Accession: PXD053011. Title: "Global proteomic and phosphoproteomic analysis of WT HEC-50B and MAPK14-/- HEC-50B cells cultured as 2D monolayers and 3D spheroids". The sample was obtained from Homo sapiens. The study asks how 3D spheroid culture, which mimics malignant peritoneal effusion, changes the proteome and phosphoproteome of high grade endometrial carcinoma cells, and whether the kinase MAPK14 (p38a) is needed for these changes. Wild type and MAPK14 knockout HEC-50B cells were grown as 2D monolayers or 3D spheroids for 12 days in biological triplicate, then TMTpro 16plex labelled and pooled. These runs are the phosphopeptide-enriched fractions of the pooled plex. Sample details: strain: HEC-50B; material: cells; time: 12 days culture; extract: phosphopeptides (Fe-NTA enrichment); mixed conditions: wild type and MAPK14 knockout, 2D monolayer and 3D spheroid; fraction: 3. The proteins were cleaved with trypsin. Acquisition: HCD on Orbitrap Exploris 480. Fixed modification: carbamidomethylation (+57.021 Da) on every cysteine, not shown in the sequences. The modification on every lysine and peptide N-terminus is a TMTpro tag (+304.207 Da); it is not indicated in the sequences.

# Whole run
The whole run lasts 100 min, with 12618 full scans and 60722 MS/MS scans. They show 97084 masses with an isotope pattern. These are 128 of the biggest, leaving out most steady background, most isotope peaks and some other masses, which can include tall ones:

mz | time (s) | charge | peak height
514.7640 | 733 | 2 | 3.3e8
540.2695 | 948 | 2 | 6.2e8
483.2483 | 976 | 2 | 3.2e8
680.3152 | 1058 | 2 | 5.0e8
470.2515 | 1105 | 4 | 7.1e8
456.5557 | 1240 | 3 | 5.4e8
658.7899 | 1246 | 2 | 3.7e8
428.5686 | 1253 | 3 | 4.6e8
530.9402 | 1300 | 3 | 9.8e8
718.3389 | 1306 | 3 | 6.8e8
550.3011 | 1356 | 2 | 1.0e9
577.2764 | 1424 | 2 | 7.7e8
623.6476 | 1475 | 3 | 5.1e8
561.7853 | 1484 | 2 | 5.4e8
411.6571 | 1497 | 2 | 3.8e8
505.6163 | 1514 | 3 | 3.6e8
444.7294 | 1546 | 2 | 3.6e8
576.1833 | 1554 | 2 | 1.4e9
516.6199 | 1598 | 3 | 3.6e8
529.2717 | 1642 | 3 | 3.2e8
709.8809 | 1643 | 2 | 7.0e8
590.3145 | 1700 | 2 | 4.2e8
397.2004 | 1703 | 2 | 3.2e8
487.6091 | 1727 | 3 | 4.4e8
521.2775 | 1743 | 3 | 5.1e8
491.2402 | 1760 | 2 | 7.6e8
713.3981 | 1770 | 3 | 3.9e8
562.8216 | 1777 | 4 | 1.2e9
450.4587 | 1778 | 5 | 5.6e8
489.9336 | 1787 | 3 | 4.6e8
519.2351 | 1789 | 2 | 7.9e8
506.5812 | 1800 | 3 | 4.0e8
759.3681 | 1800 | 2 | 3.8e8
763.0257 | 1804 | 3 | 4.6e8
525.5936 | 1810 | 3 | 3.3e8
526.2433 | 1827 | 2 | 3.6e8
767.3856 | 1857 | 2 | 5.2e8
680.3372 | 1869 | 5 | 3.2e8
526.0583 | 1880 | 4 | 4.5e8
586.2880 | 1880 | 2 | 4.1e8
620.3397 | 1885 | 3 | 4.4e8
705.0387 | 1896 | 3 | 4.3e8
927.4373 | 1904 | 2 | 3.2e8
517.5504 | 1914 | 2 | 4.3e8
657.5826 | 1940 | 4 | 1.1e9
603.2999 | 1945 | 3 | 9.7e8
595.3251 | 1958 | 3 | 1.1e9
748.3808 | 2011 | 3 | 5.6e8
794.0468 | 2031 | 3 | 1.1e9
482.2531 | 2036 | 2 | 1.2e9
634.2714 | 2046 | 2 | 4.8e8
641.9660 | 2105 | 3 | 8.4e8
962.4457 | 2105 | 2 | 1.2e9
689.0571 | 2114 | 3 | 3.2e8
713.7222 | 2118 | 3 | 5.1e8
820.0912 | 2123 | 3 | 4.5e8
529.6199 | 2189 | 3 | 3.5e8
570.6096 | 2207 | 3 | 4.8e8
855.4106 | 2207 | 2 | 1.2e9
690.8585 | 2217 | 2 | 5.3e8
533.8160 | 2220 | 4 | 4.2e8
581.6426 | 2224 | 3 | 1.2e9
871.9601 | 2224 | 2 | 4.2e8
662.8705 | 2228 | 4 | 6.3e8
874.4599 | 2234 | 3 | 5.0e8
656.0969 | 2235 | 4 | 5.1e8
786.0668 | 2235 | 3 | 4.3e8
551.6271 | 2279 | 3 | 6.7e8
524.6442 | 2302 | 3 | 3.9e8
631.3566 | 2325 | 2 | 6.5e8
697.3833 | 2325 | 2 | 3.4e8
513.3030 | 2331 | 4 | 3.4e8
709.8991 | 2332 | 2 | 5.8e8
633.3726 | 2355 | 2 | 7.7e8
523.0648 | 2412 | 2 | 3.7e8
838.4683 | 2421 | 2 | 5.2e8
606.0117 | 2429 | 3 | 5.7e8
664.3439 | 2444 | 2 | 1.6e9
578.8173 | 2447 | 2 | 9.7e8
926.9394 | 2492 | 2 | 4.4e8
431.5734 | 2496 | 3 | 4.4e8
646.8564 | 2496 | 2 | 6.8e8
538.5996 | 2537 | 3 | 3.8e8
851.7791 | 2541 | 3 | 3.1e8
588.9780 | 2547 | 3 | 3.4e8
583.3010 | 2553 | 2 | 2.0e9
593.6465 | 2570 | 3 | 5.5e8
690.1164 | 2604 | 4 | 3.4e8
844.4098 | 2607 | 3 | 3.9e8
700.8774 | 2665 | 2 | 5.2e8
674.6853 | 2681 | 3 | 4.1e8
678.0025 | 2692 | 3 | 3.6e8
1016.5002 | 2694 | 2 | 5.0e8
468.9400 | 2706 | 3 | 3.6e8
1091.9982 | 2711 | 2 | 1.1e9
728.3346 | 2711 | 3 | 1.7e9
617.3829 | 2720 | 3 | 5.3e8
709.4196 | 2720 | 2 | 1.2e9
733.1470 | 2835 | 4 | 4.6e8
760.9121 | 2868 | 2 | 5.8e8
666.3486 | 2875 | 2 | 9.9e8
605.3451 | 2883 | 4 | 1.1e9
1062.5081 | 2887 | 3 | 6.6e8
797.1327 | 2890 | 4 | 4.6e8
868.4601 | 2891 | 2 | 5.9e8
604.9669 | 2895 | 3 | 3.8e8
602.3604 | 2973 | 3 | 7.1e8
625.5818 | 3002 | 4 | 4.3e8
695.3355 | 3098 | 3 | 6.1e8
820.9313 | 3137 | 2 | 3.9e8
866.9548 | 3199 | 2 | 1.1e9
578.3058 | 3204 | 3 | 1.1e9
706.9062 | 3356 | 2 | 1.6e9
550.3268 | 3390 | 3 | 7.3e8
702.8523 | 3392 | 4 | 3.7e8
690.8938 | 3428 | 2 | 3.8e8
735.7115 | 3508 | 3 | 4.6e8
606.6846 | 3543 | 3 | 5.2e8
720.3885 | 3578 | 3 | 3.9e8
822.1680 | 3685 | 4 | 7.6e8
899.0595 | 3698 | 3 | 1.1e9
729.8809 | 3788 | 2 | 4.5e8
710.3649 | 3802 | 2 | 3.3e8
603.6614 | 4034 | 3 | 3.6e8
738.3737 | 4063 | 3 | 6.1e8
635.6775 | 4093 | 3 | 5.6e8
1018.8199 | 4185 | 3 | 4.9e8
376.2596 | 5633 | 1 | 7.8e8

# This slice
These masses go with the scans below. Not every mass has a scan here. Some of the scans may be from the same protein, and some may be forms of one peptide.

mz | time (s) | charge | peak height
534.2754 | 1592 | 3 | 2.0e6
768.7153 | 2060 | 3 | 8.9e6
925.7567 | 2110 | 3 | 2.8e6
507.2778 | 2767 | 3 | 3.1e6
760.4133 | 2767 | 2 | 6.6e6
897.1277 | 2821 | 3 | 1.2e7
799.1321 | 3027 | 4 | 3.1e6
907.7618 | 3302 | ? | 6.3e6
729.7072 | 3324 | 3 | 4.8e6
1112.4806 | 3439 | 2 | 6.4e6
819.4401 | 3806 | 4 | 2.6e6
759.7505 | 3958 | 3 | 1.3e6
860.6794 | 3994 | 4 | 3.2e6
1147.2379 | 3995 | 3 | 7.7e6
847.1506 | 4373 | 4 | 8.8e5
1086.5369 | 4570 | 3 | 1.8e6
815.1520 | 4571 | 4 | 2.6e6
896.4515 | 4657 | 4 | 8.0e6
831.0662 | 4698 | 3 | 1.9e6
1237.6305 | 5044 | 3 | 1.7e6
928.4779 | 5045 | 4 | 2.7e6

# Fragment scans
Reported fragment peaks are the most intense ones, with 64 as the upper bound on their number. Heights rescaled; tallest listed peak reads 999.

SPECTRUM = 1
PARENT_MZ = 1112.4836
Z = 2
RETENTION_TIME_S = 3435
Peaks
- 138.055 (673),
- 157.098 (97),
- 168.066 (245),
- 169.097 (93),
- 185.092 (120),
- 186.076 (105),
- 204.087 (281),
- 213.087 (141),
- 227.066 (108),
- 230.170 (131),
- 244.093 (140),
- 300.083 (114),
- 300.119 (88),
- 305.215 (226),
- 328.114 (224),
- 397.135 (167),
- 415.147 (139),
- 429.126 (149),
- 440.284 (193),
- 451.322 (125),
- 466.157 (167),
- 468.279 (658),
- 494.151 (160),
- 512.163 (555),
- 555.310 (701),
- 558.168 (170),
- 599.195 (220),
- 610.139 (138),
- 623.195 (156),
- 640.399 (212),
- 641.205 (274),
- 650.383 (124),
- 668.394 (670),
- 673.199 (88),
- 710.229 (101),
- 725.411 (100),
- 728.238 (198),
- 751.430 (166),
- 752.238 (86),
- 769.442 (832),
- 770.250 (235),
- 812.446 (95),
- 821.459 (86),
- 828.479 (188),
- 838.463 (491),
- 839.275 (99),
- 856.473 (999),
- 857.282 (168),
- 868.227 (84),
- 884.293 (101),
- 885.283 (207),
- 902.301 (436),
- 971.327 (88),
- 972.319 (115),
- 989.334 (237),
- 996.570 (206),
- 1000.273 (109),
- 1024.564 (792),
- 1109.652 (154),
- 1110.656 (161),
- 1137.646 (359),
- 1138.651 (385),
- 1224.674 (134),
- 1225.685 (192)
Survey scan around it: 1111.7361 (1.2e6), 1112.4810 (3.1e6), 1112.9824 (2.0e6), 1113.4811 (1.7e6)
Leading candidate: YSLTSPAISPDDS(+79.97)DEEN
Estimated probability: 0.99
Protein: DNA-directed RNA polymerase II subunit RPB1 (POLR2A, P24928)
Explained peaks: 1000.27 y8; 468.28 b1; 555.31 b2; 668.39 b3; 769.44 b4; 856.47 b5; 1024.56 b7; 1137.65 b8; 1224.67 b9; 244.09 y2-H2O; 902.30 y8-H3PO4; 989.33 y9-H3PO4; 650.38 b3-H2O; 751.43 b4-H2O; 838.46 b5-H2O; 440.28 a1; 640.40 a3; 828.48 a5; 996.57 a7; 1109.65 a8; 157.10 internal SP-CO; 169.10 internal PA; 185.09 internal SP; 213.09 internal PD; 300.12 internal SPD; 328.11 internal PDD; 415.15 internal SPDD; 610.14 internal PDDS(+79.97)D; 305.22 intact tag; 1110.66 a8 M+1; 1138.65 b8 M+1; 1225.69 b9 M+1

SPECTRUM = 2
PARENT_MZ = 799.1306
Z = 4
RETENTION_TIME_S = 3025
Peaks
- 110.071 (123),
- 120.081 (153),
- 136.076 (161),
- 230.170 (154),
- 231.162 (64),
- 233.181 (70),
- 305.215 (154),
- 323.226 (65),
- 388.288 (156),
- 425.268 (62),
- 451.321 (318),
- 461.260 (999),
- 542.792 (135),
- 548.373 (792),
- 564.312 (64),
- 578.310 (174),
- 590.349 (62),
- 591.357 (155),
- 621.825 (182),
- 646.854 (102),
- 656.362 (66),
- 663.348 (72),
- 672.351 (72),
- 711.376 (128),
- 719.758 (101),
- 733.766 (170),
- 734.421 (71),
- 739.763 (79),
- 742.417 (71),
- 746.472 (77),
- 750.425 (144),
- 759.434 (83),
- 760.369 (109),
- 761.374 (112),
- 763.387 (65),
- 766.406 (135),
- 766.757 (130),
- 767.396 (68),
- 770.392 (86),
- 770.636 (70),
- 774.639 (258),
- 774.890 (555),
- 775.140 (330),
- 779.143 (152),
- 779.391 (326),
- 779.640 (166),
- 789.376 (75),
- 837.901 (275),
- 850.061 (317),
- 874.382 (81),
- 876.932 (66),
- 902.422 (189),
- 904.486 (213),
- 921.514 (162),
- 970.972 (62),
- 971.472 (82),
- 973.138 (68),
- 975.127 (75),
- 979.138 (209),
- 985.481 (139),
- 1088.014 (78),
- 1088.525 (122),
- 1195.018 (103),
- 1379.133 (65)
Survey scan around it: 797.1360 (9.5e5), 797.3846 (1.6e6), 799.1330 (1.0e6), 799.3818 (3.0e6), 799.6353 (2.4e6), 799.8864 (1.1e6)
Leading candidate: RFPTDYASTSEDEFGSNRNS(+79.97)PK
Estimated probability: 0.70
Next best: RFPTDYASTSEDEFGS(+79.97)NRNSPK (prob. 0.15)
Too few site-determining ions to place the modification firmly.
Protein: Centrosomal protein of 170 kDa (CEP170, Q5SW79)
Explained peaks for the leading candidate: 451.32 y1; 548.37 y2; 760.37 y10^2; 231.16 b1^2; 921.51 b5; 461.26 b5^2; 542.79 b6^2; 578.31 b7^2; 621.83 b8^2; 672.35 b9^2; 837.90 b12^2; 902.42 b13^2; 646.85 y9-H3PO4^2; 711.38 y10-H3PO4^2; 876.93 y13-H3PO4^2; 970.97 y15-H3PO4^2; 1088.01 y17-H3PO4^2; 591.36 b2-NH3; 904.49 b5-NH3; 663.35 b9-H2O^2; 774.64 precursor-H3PO4^4; 120.08 imm(F); 136.08 imm(Y); 305.22 intact tag; 774.89 precursor-H3PO4^4 M+1; 775.14 precursor-H3PO4^4 M+2; 971.47 y15-H3PO4^2 M+1; 1088.53 y17-H3PO4^2 M+1

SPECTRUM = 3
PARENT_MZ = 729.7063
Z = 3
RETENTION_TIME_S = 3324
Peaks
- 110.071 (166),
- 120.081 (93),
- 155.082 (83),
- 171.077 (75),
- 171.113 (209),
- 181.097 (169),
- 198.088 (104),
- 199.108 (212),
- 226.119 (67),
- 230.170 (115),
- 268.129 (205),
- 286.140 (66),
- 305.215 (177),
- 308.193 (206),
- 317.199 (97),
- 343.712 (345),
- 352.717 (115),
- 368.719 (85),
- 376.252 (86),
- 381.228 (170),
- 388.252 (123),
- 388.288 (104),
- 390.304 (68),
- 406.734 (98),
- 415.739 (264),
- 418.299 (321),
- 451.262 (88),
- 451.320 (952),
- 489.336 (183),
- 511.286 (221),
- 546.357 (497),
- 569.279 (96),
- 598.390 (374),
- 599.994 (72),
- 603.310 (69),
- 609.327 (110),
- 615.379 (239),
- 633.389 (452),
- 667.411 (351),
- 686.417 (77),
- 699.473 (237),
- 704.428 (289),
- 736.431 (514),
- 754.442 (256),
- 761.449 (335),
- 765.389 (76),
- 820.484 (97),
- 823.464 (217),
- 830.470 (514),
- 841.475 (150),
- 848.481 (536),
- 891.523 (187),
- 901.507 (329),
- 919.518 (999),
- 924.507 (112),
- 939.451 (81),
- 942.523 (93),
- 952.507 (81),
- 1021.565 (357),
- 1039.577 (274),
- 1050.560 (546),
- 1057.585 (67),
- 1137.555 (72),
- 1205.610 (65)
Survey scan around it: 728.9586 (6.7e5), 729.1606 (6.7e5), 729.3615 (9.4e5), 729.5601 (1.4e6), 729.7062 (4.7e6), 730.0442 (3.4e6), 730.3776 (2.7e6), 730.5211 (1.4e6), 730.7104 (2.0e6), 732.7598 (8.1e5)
Leading candidate: LQSAGSAMPTSSS(+79.97)FK
Estimated probability: 0.98
Protein: Centrosomal protein of 170 kDa (CEP170, Q5SW79)
Explained peaks: 451.32 y1; 598.39 y2; 765.39 y3; 939.45 y5; 1137.56 y7; 569.28 y7^2; 418.30 b1; 546.36 b2; 633.39 b3; 704.43 b4; 761.45 b5; 848.48 b6; 919.52 b7; 1050.56 b8; 667.41 y3-H3PO4; 754.44 y4-H3PO4; 841.48 y5-H3PO4; 942.52 y6-H3PO4; 1039.58 y7-H3PO4; 615.38 b3-H2O; 686.42 b4-H2O; 830.47 b6-H2O; 901.51 b7-H2O; 390.30 a1; 820.48 a6; 891.52 a7; 171.11 internal PT-CO; 181.10 internal PT-H2O; 199.11 internal PT; 268.13 internal PTS-H2O; 286.14 internal PTS; 120.08 imm(F); 305.22 intact tag

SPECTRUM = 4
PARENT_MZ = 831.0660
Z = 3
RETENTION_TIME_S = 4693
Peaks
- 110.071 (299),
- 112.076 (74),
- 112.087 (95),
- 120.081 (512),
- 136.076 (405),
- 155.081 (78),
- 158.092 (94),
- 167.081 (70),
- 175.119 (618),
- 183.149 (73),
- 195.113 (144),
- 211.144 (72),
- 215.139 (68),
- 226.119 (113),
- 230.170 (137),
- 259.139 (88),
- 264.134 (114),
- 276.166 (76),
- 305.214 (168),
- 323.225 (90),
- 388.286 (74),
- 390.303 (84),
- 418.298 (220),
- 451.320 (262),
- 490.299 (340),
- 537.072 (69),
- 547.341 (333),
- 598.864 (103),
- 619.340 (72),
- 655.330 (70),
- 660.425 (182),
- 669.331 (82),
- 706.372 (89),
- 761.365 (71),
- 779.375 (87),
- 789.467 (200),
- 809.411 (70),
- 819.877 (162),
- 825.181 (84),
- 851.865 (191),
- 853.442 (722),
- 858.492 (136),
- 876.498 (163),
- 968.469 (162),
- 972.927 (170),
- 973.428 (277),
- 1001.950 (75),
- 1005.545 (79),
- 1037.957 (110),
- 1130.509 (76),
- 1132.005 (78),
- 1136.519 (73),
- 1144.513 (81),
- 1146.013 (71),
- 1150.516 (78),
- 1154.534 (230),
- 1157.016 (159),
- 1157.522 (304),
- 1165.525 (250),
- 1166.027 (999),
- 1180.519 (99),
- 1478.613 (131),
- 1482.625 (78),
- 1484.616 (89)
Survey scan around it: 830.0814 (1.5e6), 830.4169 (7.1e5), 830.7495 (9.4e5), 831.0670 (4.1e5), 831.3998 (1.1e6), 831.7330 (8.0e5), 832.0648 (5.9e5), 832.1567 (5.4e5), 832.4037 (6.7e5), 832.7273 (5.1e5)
Leading candidate: IEIESFYEGEDFSETLTR, carrying a sodium ion in place of a proton (+21.982 Da) at an undetermined site
Estimated probability: 0.90
Protein: Endoplasmic reticulum chaperone BiP (HSPA5, P11021)
Explained peaks: 175.12 y1; 276.17 y2; 490.30 y4; 619.34 y5; 706.37 y6; 853.44 y7; 968.47 y8; 1154.53 y10; 851.87 y14^2; 972.93 y16^2; 418.30 b1; 547.34 b2; 660.43 b3; 789.47 b4; 876.50 b5; 158.09 y1-NH3; 259.14 y2-NH3; 1136.52 y10-H2O; 858.49 b5-H2O; 390.30 a1; 215.14 internal TL; 112.09 imm(R-NH3); 120.08 imm(F); 136.08 imm(Y); 305.21 intact tag; 973.43 y16^2 M+1

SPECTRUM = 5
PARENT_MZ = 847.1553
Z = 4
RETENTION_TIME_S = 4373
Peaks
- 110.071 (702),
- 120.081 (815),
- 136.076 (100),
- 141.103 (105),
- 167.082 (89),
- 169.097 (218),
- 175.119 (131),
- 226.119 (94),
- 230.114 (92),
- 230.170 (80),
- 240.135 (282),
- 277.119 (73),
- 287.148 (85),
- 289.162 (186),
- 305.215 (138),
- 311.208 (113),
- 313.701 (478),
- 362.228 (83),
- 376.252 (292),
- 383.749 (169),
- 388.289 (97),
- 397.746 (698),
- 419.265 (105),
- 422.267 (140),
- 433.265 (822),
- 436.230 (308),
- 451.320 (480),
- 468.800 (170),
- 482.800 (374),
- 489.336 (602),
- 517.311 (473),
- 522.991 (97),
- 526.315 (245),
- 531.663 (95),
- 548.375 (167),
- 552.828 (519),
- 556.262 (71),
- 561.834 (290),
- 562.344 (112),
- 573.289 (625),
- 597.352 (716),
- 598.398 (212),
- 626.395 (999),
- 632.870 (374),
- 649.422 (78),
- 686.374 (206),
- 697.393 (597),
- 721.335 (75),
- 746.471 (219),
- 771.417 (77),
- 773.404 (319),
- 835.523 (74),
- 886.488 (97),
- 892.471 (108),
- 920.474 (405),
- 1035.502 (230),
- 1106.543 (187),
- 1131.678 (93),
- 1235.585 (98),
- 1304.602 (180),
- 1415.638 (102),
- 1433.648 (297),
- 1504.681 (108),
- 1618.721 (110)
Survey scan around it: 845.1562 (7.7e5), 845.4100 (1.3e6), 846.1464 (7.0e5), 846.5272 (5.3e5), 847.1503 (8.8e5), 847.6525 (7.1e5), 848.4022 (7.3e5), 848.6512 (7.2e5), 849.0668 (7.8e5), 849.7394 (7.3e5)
Leading candidate: ALHPAAVSAAAEFENAES(+79.97)EADFSIHFNR
Estimated probability: 0.99
Protein: Centrosomal protein of 170 kDa (CEP170, Q5SW79) (or a close relative)
Explained peaks: 175.12 y1; 289.16 y2; 436.23 y3; 573.29 y4; 287.15 y4^2; 686.37 y5; 773.40 y6; 920.47 y7; 1035.50 y8; 1106.54 y9; 1235.59 y10; 376.25 b1; 489.34 b2; 626.40 b3; 313.70 b3^2; 362.23 b4^2; 397.75 b5^2; 433.27 b6^2; 482.80 b7^2; 526.32 b8^2; 561.83 b9^2; 597.35 b10^2; 632.87 b11^2; 697.39 b12^2; 892.47 b15^2; 556.26 y4-NH3; 1304.60 y11-H3PO4; 1433.65 y12-H3PO4; 1504.68 y13-H3PO4; 1618.72 y14-H3PO4; 517.31 b8-H2O^2; 552.83 b9-H2O^2; 598.40 a3; 141.10 internal PA-CO; 169.10 internal PA; 230.11 internal SAA; 240.14 internal PAA; 277.12 internal EF; 110.07 imm(H); 120.08 imm(F); 305.22 intact tag

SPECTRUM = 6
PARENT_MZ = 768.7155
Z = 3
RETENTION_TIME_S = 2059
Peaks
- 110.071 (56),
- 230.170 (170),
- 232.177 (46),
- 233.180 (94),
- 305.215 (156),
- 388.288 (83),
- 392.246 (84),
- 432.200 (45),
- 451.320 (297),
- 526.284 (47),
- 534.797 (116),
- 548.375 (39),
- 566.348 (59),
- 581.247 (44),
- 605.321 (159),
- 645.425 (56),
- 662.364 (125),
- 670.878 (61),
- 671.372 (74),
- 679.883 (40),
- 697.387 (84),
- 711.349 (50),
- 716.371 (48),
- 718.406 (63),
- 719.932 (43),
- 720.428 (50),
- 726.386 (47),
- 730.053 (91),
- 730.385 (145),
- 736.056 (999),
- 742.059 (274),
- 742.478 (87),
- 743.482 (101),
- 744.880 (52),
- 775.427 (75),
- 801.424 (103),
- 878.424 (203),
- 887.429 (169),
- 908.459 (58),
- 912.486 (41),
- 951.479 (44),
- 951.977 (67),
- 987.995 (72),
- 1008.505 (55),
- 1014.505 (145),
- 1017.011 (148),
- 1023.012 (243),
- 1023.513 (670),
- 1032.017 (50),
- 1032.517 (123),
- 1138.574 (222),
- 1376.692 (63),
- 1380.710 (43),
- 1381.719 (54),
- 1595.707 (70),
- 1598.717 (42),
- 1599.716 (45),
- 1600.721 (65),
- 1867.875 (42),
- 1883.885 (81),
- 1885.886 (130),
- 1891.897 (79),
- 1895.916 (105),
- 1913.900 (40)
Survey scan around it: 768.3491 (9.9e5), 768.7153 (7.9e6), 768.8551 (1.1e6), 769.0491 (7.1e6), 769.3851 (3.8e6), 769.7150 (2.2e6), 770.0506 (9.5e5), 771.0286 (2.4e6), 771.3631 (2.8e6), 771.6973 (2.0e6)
Leading candidate: SSGS(+79.97)LGHRPSQEMDK
Estimated probability: 0.60
Next best: SS(+79.97)GSLGHRPSQEMDK (prob. 0.35)
Too few site-determining ions to place the modification firmly.
Protein: Centrosomal protein of 170 kDa (CEP170, Q5SW79)
Explained peaks for the leading candidate: 451.32 y1; 566.35 y2; 697.39 y3; 1138.57 y7; 716.37 y9^2; 744.88 y10^2; 801.42 y11^2; 392.25 b1; 1023.51 y6-H2O; 605.32 b4-H3PO4; 718.41 b5-H3PO4; 775.43 b6-H3PO4; 912.49 b7-H3PO4; 534.80 b8-H3PO4^2; 878.42 b14-H3PO4^2; 736.06 precursor-H3PO4^3; 110.07 imm(H); 305.22 intact tag

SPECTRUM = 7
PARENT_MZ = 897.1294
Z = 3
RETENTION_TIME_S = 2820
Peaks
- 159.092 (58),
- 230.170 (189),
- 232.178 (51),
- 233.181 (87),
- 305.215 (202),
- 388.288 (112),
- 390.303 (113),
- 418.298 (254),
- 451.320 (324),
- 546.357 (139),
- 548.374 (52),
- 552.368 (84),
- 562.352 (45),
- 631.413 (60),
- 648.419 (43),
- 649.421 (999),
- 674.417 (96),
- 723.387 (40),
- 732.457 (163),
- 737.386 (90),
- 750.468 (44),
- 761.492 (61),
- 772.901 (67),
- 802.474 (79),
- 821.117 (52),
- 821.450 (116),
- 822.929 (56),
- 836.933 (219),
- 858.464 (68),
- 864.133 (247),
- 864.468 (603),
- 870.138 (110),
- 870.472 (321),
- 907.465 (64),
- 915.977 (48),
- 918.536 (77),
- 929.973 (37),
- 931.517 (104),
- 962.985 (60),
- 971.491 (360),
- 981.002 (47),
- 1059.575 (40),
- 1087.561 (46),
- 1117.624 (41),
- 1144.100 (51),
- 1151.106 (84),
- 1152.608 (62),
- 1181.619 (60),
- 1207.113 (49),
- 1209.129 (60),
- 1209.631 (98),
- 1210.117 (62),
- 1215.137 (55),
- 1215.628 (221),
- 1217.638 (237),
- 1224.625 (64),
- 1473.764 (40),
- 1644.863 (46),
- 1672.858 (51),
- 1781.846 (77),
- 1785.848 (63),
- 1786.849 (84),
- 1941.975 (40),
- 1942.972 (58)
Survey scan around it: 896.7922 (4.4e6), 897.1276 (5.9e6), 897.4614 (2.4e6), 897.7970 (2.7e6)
Leading candidate: LQQQEQREEAQWT(+79.97)PTK at M+1
Estimated probability: 0.99
Protein: Centrosomal protein of 170 kDa (CEP170, Q5SW79)
Explained peaks: 451.32 y1; 552.37 y2; 649.42 y3; 418.30 b1; 546.36 b2; 674.42 b3; 802.47 b4; 931.52 b5; 1059.58 b6; 1473.76 b9; 737.39 b9^2; 772.90 b10^2; 1672.86 b11; 836.93 b11^2; 929.97 b12^2; 631.41 y3-H2O; 732.46 y4-H3PO4; 918.54 y5-H3PO4; 1117.62 y7-H3PO4; 1941.98 b13-H3PO4; 971.49 b13-H3PO4^2; 390.30 a1; 1644.86 a11; 864.13 precursor-H3PO4^3; 159.09 imm(W); 305.22 intact tag; 864.47 precursor-H3PO4^3 M+1; 1942.97 b13-H3PO4 M+1

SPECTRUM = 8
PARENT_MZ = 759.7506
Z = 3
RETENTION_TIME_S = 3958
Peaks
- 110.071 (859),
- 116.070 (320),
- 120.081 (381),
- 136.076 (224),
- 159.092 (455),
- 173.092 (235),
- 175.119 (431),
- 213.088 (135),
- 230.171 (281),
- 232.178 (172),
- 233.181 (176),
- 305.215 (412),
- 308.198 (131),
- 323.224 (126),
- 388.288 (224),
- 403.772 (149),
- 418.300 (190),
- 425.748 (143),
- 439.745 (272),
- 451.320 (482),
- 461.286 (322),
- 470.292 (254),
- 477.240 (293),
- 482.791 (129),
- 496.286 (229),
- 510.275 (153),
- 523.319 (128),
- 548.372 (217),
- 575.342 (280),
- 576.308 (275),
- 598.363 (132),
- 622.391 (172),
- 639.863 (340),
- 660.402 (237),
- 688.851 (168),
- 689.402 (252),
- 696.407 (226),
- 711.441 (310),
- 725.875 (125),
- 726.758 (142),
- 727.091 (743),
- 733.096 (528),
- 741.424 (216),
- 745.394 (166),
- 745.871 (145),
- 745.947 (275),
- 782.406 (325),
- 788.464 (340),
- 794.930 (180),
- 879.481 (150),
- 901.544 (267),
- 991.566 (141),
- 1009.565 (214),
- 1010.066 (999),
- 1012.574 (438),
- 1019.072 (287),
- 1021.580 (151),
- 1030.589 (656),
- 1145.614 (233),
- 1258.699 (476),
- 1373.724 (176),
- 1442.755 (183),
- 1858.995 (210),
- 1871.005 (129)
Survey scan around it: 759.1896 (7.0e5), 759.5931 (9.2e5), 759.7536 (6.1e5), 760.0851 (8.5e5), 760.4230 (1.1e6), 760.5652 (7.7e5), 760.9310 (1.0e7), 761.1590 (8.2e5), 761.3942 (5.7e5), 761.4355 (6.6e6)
Leading candidate: KS(+79.97)DIDEIVLVGGSTR
Estimated probability: 0.99
Protein: Endoplasmic reticulum chaperone BiP (HSPA5, P11021)
Explained peaks: 175.12 y1; 477.24 y5; 576.31 y6; 788.46 y8; 901.54 y9; 1030.59 y10; 1145.61 y11; 1258.70 y12; 1373.72 y13; 510.28 b3^2; 688.85 b6^2; 745.39 b7^2; 794.93 b8^2; 1012.57 y10-H2O; 1442.76 y14-H3PO4; 403.77 b2-H3PO4^2; 461.29 b3-H3PO4^2; 575.34 b5-H3PO4^2; 639.86 b6-H3PO4^2; 696.41 b7-H3PO4^2; 745.95 b8-H3PO4^2; 727.09 precursor-H3PO4^3; 305.22 intact tag

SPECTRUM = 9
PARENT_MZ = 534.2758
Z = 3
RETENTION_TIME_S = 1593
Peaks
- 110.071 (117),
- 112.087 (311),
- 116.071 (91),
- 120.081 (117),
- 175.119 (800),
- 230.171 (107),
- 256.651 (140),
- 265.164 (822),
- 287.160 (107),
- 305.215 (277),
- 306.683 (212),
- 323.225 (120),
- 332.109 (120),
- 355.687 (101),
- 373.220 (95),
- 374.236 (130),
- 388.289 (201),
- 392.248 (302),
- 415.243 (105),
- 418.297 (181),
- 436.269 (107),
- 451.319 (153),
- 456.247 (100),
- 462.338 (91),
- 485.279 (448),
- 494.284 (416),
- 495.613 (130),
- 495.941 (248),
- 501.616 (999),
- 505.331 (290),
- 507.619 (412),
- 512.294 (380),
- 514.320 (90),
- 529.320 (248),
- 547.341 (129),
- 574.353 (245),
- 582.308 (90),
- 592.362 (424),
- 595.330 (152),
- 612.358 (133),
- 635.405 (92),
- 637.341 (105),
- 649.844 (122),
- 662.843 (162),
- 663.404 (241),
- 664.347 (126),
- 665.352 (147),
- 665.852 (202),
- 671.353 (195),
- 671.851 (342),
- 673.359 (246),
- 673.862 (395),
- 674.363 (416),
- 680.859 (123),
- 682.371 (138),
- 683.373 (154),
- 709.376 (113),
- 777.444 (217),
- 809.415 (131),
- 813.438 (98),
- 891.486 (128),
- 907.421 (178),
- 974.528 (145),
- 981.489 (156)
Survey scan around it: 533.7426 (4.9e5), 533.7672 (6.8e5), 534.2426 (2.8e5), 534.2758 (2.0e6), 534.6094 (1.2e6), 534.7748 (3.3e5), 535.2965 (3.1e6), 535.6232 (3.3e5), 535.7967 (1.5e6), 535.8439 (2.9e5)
Leading candidate: SLSANNT(+79.97)PTRR
Estimated probability: 0.99
Protein: Cell division cycle protein 23 homolog (CDC23, Q9UJX2)
Explained peaks: 175.12 y1; 529.32 y4; 265.16 y4^2; 392.25 b1; 505.33 b2; 592.36 b3; 663.40 b4; 777.44 b5; 891.49 b6; 415.24 y3-NH3; 512.29 y4-NH3; 256.65 y4-NH3^2; 612.36 y5-H3PO4; 306.68 y5-H3PO4^2; 456.25 y8-H3PO4^2; 574.35 b3-H2O; 974.53 b7-H3PO4; 635.41 a4; 501.62 precursor-H3PO4^3; 112.09 imm(R-NH3); 305.22 intact tag

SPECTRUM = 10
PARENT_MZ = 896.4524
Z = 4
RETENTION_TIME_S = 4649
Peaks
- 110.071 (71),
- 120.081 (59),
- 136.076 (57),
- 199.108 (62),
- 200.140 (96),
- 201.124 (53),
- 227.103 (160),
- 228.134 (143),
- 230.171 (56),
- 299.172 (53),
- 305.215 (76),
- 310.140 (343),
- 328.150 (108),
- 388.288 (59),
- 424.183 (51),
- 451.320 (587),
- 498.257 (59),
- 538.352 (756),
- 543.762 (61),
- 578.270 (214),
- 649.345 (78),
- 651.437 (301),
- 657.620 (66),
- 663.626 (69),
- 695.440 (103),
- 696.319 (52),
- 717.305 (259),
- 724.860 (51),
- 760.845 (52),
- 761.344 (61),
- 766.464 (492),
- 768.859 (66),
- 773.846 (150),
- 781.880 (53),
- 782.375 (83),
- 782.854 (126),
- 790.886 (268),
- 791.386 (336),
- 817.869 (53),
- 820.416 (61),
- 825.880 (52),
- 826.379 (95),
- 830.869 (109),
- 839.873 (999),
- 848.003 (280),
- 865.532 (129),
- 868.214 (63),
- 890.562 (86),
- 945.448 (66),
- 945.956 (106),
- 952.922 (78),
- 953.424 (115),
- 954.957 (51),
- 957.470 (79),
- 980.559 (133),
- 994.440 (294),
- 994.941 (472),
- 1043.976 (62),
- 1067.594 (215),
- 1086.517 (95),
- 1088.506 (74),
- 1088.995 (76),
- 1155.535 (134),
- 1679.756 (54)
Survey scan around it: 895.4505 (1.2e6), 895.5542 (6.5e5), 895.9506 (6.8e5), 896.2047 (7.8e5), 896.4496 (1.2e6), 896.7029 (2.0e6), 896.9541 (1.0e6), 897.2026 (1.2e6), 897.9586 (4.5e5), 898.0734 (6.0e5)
Leading candidate: ENQGSHES(+79.97)PTLNPETVAINLSDVDLSK
Estimated probability: 0.98
Protein: Tumor necrosis factor receptor superfamily member 6 (FAS, P25445)
Explained peaks: 451.32 y1; 538.35 y2; 651.44 y3; 766.46 y4; 865.53 y5; 980.56 y6; 1067.59 y7; 820.42 b5; 957.47 b6; 1086.52 b7; 543.76 b7^2; 782.85 b11^2; 839.87 b12^2; 952.92 b14^2; 1088.51 b17^2; 1155.54 b8-H3PO4; 578.27 b8-H3PO4^2; 717.31 b10-H2O^2; 773.85 b11-H2O^2; 790.89 b12-H3PO4^2; 830.87 b12-H2O^2; 994.44 b15-H2O^2; 994.94 b15-NH3^2; 1043.98 b16-H2O^2; 199.11 internal PT; 200.14 internal LN-CO; 201.12 internal TV; 227.10 internal PE; 228.13 internal LN; 299.17 internal AIN; 310.14 internal PET-H2O; 328.15 internal PET; 498.26 internal PETVA; 110.07 imm(H); 305.22 intact tag; 791.39 b12-H3PO4^2 M+1; 953.42 b14^2 M+1

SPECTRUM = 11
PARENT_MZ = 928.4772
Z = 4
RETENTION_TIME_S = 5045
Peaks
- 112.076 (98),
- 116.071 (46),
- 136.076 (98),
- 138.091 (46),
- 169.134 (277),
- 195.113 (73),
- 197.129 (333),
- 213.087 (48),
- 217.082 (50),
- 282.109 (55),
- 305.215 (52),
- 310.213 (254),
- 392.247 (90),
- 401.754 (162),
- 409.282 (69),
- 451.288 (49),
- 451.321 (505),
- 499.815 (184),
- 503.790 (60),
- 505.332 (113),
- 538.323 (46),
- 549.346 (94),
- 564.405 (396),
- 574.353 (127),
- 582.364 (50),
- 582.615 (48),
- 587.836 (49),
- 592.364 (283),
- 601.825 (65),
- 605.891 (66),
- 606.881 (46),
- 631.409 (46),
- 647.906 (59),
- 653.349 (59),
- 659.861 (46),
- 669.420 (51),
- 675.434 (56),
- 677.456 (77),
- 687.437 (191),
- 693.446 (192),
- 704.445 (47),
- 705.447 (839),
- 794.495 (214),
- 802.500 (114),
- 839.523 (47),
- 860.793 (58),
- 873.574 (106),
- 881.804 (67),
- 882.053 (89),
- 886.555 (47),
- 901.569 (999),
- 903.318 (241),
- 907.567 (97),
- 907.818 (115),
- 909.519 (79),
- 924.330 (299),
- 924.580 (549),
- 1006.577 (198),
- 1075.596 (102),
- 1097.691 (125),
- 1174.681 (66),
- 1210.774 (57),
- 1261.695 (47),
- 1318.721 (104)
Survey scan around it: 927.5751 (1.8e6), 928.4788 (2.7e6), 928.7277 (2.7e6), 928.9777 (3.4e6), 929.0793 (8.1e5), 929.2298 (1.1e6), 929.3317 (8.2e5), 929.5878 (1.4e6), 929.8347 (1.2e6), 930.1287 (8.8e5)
Leading candidate: SISLPVPVLVEDTSSSSEYGSVS(+79.97)PDTELK
Estimated probability: 0.98
Protein: Mitogen-activated protein kinase kinase kinase 5 (MAP3K5, Q99683)
Explained peaks: 451.32 y1; 564.41 y2; 693.45 y3; 794.50 y4; 909.52 y5; 1006.58 y6; 503.79 y6^2; 392.25 b1; 505.33 b2; 592.36 b3; 705.45 b4; 802.50 b5; 901.57 b6; 1097.69 b8; 1210.77 b9; 675.43 y3-H2O; 1075.60 y7-H3PO4; 587.84 y8-H3PO4^2; 1261.70 y9-H3PO4; 1318.72 y10-H3PO4; 659.86 y10-H3PO4^2; 574.35 b3-H2O; 687.44 b4-H2O; 677.46 a4; 873.57 a6; 169.13 internal PV-CO; 197.13 internal PV; 213.09 internal PD; 217.08 internal DT; 310.21 internal LPV; 409.28 internal VPVL; 538.32 internal PVLVE; 653.35 internal PVLVED; 136.08 imm(Y); 305.22 intact tag

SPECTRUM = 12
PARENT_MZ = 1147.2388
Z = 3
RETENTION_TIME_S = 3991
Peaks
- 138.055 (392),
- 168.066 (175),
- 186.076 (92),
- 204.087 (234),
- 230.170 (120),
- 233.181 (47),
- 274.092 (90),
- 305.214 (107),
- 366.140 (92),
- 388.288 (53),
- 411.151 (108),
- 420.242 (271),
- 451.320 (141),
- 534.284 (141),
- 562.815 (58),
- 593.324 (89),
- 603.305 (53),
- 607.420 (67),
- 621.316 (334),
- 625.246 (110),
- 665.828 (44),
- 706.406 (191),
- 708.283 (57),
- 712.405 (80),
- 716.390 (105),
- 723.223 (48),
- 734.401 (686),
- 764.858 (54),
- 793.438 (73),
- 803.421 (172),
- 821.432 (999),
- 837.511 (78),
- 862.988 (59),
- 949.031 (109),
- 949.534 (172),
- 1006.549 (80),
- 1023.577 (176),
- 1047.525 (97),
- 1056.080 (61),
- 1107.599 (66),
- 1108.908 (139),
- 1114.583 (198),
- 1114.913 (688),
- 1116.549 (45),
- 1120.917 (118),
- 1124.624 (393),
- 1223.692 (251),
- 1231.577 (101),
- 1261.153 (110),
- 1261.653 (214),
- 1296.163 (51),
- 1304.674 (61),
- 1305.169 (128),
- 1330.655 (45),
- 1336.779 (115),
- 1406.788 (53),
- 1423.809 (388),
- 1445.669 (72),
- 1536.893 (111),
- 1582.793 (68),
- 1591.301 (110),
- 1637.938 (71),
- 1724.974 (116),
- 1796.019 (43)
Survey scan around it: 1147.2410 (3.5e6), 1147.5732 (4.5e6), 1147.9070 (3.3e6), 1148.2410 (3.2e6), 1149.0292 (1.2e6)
Leading candidate: DNSISPES(+79.97)DVDTASTISLVTGETERK
Estimated probability: 0.99
Protein: Centrosomal protein of 170 kDa (CEP170, Q5SW79)
Explained peaks: 451.32 y1; 607.42 y2; 837.51 y4; 1023.58 y6; 1124.62 y7; 562.82 y7^2; 1223.69 y8; 1336.78 y9; 1423.81 y10; 712.41 y10^2; 1536.89 y11; 1637.94 y12; 1724.97 y13; 862.99 y13^2; 1796.02 y14; 949.03 y15^2; 1006.55 y16^2; 1056.08 y17^2; 420.24 b1; 534.28 b2; 621.32 b3; 734.40 b4; 821.43 b5; 1047.53 b7; 949.53 y5-NH3; 1107.60 y7-NH3; 1406.79 y10-NH3; 1261.15 y21-H3PO4^2; 1304.67 y22-H3PO4^2; 603.31 b3-H2O; 716.39 b4-H2O; 803.42 b5-H2O; 1116.55 b8-H3PO4; 1231.58 b9-H3PO4; 1330.66 b10-H3PO4; 1445.67 b11-H3PO4; 593.32 a3; 706.41 a4; 793.44 a5; 1114.58 precursor-H3PO4^3; 723.22 internal PES(+79.97)DVD; 305.21 intact tag; 1114.91 precursor-H3PO4^3 M+1; 1261.65 y21-H3PO4^2 M+1; 1305.17 y22-H3PO4^2 M+1

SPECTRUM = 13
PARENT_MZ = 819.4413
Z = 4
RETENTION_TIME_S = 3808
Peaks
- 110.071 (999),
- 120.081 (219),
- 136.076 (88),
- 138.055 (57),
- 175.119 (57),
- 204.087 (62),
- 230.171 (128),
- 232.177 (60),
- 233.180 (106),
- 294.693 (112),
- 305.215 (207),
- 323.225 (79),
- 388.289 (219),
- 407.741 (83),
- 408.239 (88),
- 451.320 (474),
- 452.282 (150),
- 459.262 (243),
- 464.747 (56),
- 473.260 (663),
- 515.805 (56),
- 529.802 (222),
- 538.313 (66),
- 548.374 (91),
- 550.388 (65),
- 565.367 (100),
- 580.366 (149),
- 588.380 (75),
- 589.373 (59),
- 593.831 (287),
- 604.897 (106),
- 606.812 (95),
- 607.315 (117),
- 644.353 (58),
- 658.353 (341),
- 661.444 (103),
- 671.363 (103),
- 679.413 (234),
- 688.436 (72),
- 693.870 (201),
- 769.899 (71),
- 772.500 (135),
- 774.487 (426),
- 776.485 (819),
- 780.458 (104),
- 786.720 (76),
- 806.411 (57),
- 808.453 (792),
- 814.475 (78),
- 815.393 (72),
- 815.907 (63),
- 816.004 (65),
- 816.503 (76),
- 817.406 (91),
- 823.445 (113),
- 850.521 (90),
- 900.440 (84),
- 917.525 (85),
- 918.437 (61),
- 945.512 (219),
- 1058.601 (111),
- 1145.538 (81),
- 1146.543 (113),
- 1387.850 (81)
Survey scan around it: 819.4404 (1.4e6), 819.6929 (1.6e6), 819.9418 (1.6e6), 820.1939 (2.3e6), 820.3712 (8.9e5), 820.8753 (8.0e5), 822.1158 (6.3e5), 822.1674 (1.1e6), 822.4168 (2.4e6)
Leading candidate: FLNEHLQEACT(+79.97)PELKPVEK
Estimated probability: 0.99
Protein: Activating signal cointegrator 1 complex subunit 3 (ASCC3, Q8N3C0)
Explained peaks: 451.32 y1; 580.37 y2; 776.49 y4; 604.90 y5^2; 661.44 y6^2; 774.49 y8^2; 452.28 b1; 565.37 b2; 679.41 b3; 808.45 b4; 945.51 b5; 473.26 b5^2; 1058.60 b6; 529.80 b6^2; 593.83 b7^2; 658.35 b8^2; 693.87 b9^2; 816.00 y9-H3PO4^2; 464.75 b5-NH3^2; 780.46 a4; 110.07 imm(H); 120.08 imm(F); 305.22 intact tag; 816.50 y9-H3PO4^2 M+1

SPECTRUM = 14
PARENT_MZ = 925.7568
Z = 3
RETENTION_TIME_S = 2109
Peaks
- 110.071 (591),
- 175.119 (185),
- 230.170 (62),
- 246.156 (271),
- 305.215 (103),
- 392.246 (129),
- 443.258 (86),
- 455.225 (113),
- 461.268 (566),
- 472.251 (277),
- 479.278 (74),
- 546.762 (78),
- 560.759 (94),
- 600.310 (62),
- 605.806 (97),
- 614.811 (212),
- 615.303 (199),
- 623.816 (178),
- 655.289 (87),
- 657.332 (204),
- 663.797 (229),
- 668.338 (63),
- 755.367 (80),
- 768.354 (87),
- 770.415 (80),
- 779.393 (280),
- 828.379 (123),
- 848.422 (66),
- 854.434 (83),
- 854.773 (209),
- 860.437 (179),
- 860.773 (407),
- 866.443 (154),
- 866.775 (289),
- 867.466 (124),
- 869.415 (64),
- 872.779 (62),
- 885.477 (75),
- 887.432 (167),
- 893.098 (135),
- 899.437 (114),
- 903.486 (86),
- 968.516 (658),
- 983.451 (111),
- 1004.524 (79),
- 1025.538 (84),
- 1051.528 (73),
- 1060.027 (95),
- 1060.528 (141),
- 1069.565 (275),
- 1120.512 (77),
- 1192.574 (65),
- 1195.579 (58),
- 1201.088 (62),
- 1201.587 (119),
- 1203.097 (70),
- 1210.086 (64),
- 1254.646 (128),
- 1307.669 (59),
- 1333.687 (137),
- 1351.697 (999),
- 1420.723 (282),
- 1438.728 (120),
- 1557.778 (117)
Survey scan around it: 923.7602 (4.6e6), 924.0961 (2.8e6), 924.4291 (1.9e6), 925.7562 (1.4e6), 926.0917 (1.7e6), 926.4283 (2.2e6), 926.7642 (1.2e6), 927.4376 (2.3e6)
Leading candidate: SS(+79.97)PVNNHHS(+79.97)PGQTPTLGQPEAR
Estimated probability: 0.98
Protein: Centrosomal protein of 170 kDa (CEP170, Q5SW79) (or a close relative)
Explained peaks: 175.12 y1; 246.16 y2; 472.25 y4; 600.31 y5; 657.33 y6; 770.42 y7; 968.52 y9; 1069.57 y10; 1254.65 y12; 1351.70 y13; 828.38 y15^2; 392.25 b1; 755.37 b4; 869.42 b5; 983.45 b6; 1120.51 b7; 560.76 b7^2; 455.23 y4-NH3; 854.43 y8-NH3; 1333.69 y13-H2O; 1420.72 y14-H3PO4; 1557.78 y15-H3PO4; 779.39 y15-H3PO4^2; 1060.03 y20-H3PO4^2; 461.27 b2-H3PO4; 885.48 b6-H3PO4; 663.80 b9-H3PO4^2; 893.10 precursor-H3PO4^3; 110.07 imm(H); 305.22 intact tag; 1060.53 y20-H3PO4^2 M+1

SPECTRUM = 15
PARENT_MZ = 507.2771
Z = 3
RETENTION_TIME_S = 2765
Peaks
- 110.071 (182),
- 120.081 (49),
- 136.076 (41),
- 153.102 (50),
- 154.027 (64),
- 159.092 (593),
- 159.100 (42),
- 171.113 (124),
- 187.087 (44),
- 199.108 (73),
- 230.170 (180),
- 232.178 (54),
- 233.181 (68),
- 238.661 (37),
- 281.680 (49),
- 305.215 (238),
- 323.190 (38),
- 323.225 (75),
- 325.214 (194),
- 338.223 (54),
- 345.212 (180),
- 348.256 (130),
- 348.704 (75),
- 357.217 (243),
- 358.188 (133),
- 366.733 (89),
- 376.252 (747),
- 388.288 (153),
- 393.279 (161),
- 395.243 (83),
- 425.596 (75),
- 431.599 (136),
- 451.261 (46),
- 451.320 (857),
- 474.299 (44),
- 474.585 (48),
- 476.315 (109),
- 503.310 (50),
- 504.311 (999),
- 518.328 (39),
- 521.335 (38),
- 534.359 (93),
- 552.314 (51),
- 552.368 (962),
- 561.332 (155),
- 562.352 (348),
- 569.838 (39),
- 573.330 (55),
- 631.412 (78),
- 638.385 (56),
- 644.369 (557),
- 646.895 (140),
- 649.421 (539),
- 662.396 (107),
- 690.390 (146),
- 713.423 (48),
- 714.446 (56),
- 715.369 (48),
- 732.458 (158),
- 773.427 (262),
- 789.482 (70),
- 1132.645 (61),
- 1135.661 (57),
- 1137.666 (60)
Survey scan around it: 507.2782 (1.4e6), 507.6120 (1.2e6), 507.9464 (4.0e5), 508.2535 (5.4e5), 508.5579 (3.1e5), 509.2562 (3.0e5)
Leading candidate: AQWT(+79.97)PTK
Estimated probability: 0.99
Protein: Centrosomal protein of 170 kDa (CEP170, Q5SW79)
Explained peaks: 451.32 y1; 552.37 y2; 649.42 y3; 325.21 y3^2; 376.25 b1; 504.31 b2; 690.39 b3; 534.36 y2-H2O; 631.41 y3-H2O; 732.46 y4-H3PO4; 366.73 y4-H3PO4^2; 773.43 b4-H3PO4; 348.26 a1; 476.32 a2; 662.40 a3; 171.11 internal PT-CO; 199.11 internal PT; 159.09 imm(W); 305.22 intact tag

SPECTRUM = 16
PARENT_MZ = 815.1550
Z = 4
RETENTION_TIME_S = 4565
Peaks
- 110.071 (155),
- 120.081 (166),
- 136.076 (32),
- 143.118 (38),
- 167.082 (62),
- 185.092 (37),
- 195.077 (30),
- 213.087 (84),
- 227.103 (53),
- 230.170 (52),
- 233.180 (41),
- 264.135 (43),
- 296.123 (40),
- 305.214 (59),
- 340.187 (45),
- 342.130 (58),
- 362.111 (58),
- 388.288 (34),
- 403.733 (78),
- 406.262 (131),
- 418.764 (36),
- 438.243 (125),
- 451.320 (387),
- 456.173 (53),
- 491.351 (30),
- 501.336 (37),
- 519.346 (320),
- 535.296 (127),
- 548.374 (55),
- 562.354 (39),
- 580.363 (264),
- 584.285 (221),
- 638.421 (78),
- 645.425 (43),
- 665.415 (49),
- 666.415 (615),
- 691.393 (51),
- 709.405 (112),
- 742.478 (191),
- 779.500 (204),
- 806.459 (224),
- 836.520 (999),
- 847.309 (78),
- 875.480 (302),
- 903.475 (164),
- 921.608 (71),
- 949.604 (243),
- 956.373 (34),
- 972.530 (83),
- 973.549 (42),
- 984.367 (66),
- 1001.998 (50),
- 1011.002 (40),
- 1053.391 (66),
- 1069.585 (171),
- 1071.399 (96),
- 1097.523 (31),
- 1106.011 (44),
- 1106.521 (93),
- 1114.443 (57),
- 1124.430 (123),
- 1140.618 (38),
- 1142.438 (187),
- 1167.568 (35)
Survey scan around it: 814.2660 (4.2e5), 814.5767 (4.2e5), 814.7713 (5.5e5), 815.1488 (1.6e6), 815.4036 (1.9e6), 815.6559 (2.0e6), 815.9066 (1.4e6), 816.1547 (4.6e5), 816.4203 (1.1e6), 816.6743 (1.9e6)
Leading candidate: TLFLGIPDENFEDHSAPPS(+79.97)PEEK
Estimated probability: 0.99
Protein: Mitogen-activated protein kinase kinase kinase 5 (MAP3K5, Q99683)
Explained peaks: 451.32 y1; 580.36 y2; 709.41 y3; 806.46 y4; 403.73 y4^2; 1167.57 y7; 584.29 y7^2; 406.26 b1; 519.35 b2; 666.42 b3; 779.50 b4; 836.52 b5; 949.60 b6; 562.35 y2-H2O; 691.39 y3-H2O; 875.48 y5-H3PO4; 438.24 y5-H3PO4^2; 972.53 y6-H3PO4; 1069.59 y7-H3PO4; 535.30 y7-H3PO4^2; 1140.62 y8-H3PO4; 1106.01 y17-H3PO4^2; 501.34 b2-H2O; 1002.00 b15-NH3^2; 491.35 a2; 638.42 a3; 921.61 a6; 185.09 internal PD-CO; 213.09 internal PD; 227.10 internal PE; 342.13 internal PDE; 362.11 internal PPS(+79.97); 456.17 internal PDEN; 110.07 imm(H); 120.08 imm(F); 305.21 intact tag; 1106.52 y17-H3PO4^2 M+1

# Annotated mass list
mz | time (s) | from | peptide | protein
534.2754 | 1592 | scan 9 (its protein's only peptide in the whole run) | SLSANNT(+79.97)PTRR | CDC23 (rests on one peptide)
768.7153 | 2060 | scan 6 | SSGS(+79.97)LGHRPSQEMDK (site uncertain) | CEP170
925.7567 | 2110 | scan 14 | SS(+79.97)PVNNHHS(+79.97)PGQTPTLGQPEAR | CEP170 (or a close relative)
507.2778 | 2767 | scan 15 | AQWT(+79.97)PTK | CEP170
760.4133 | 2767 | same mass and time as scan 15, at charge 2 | AQWT(+79.97)PTK | CEP170
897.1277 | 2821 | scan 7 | LQQQEQREEAQWT(+79.97)PTK at M+1 | CEP170
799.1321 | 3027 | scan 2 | RFPTDYASTSEDEFGSNRNS(+79.97)PK (site uncertain) | CEP170
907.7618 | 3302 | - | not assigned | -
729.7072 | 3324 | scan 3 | LQSAGSAMPTSSS(+79.97)FK | CEP170
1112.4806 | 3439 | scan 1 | YSLTSPAISPDDS(+79.97)DEEN | POLR2A
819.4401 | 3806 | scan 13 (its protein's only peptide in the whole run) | FLNEHLQEACT(+79.97)PELKPVEK | ASCC3 (rests on one peptide)
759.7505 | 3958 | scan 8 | KS(+79.97)DIDEIVLVGGSTR | HSPA5
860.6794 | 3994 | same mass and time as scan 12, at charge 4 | DNSISPES(+79.97)DVDTASTISLVTGETERK | CEP170
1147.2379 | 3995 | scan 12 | DNSISPES(+79.97)DVDTASTISLVTGETERK | CEP170
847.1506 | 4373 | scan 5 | ALHPAAVSAAAEFENAES(+79.97)EADFSIHFNR | CEP170 (or a close relative)
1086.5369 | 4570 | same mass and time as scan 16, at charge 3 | TLFLGIPDENFEDHSAPPS(+79.97)PEEK | MAP3K5
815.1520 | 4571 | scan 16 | TLFLGIPDENFEDHSAPPS(+79.97)PEEK | MAP3K5
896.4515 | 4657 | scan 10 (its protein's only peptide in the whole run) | ENQGSHES(+79.97)PTLNPETVAINLSDVDLSK | FAS (rests on one peptide)
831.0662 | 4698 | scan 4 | IEIESFYEGEDFSETLTR with a sodium ion in place of a proton (+21.982 Da) (unlocalised) | HSPA5
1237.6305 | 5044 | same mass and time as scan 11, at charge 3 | SISLPVPVLVEDTSSSSEYGSVS(+79.97)PDTELK | MAP3K5
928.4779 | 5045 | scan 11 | SISLPVPVLVEDTSSSSEYGSVS(+79.97)PDTELK | MAP3K5

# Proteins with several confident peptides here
- Scans 2, 3, 5, 6, 7, 12, 14 and 15: 8 peptides of Centrosomal protein of 170 kDa (CEP170, Q5SW79). These scans cover residues 463-477, 748-763, 926-951, 1232-1253, 1268-1282 and 1521-1570 of its 1584 residues. 2 of the peptides could also come from a close relative.
- Scans 4 and 8: 2 peptides of Endoplasmic reticulum chaperone BiP (HSPA5, P11021). These scans cover residues 307-324 and 353-367 of its 654 residues.
- Scans 11 and 16: 2 peptides of Mitogen-activated protein kinase kinase kinase 5 (MAP3K5, Q99683). These scans cover residues 964-992 and 1015-1037 of its 1374 residues.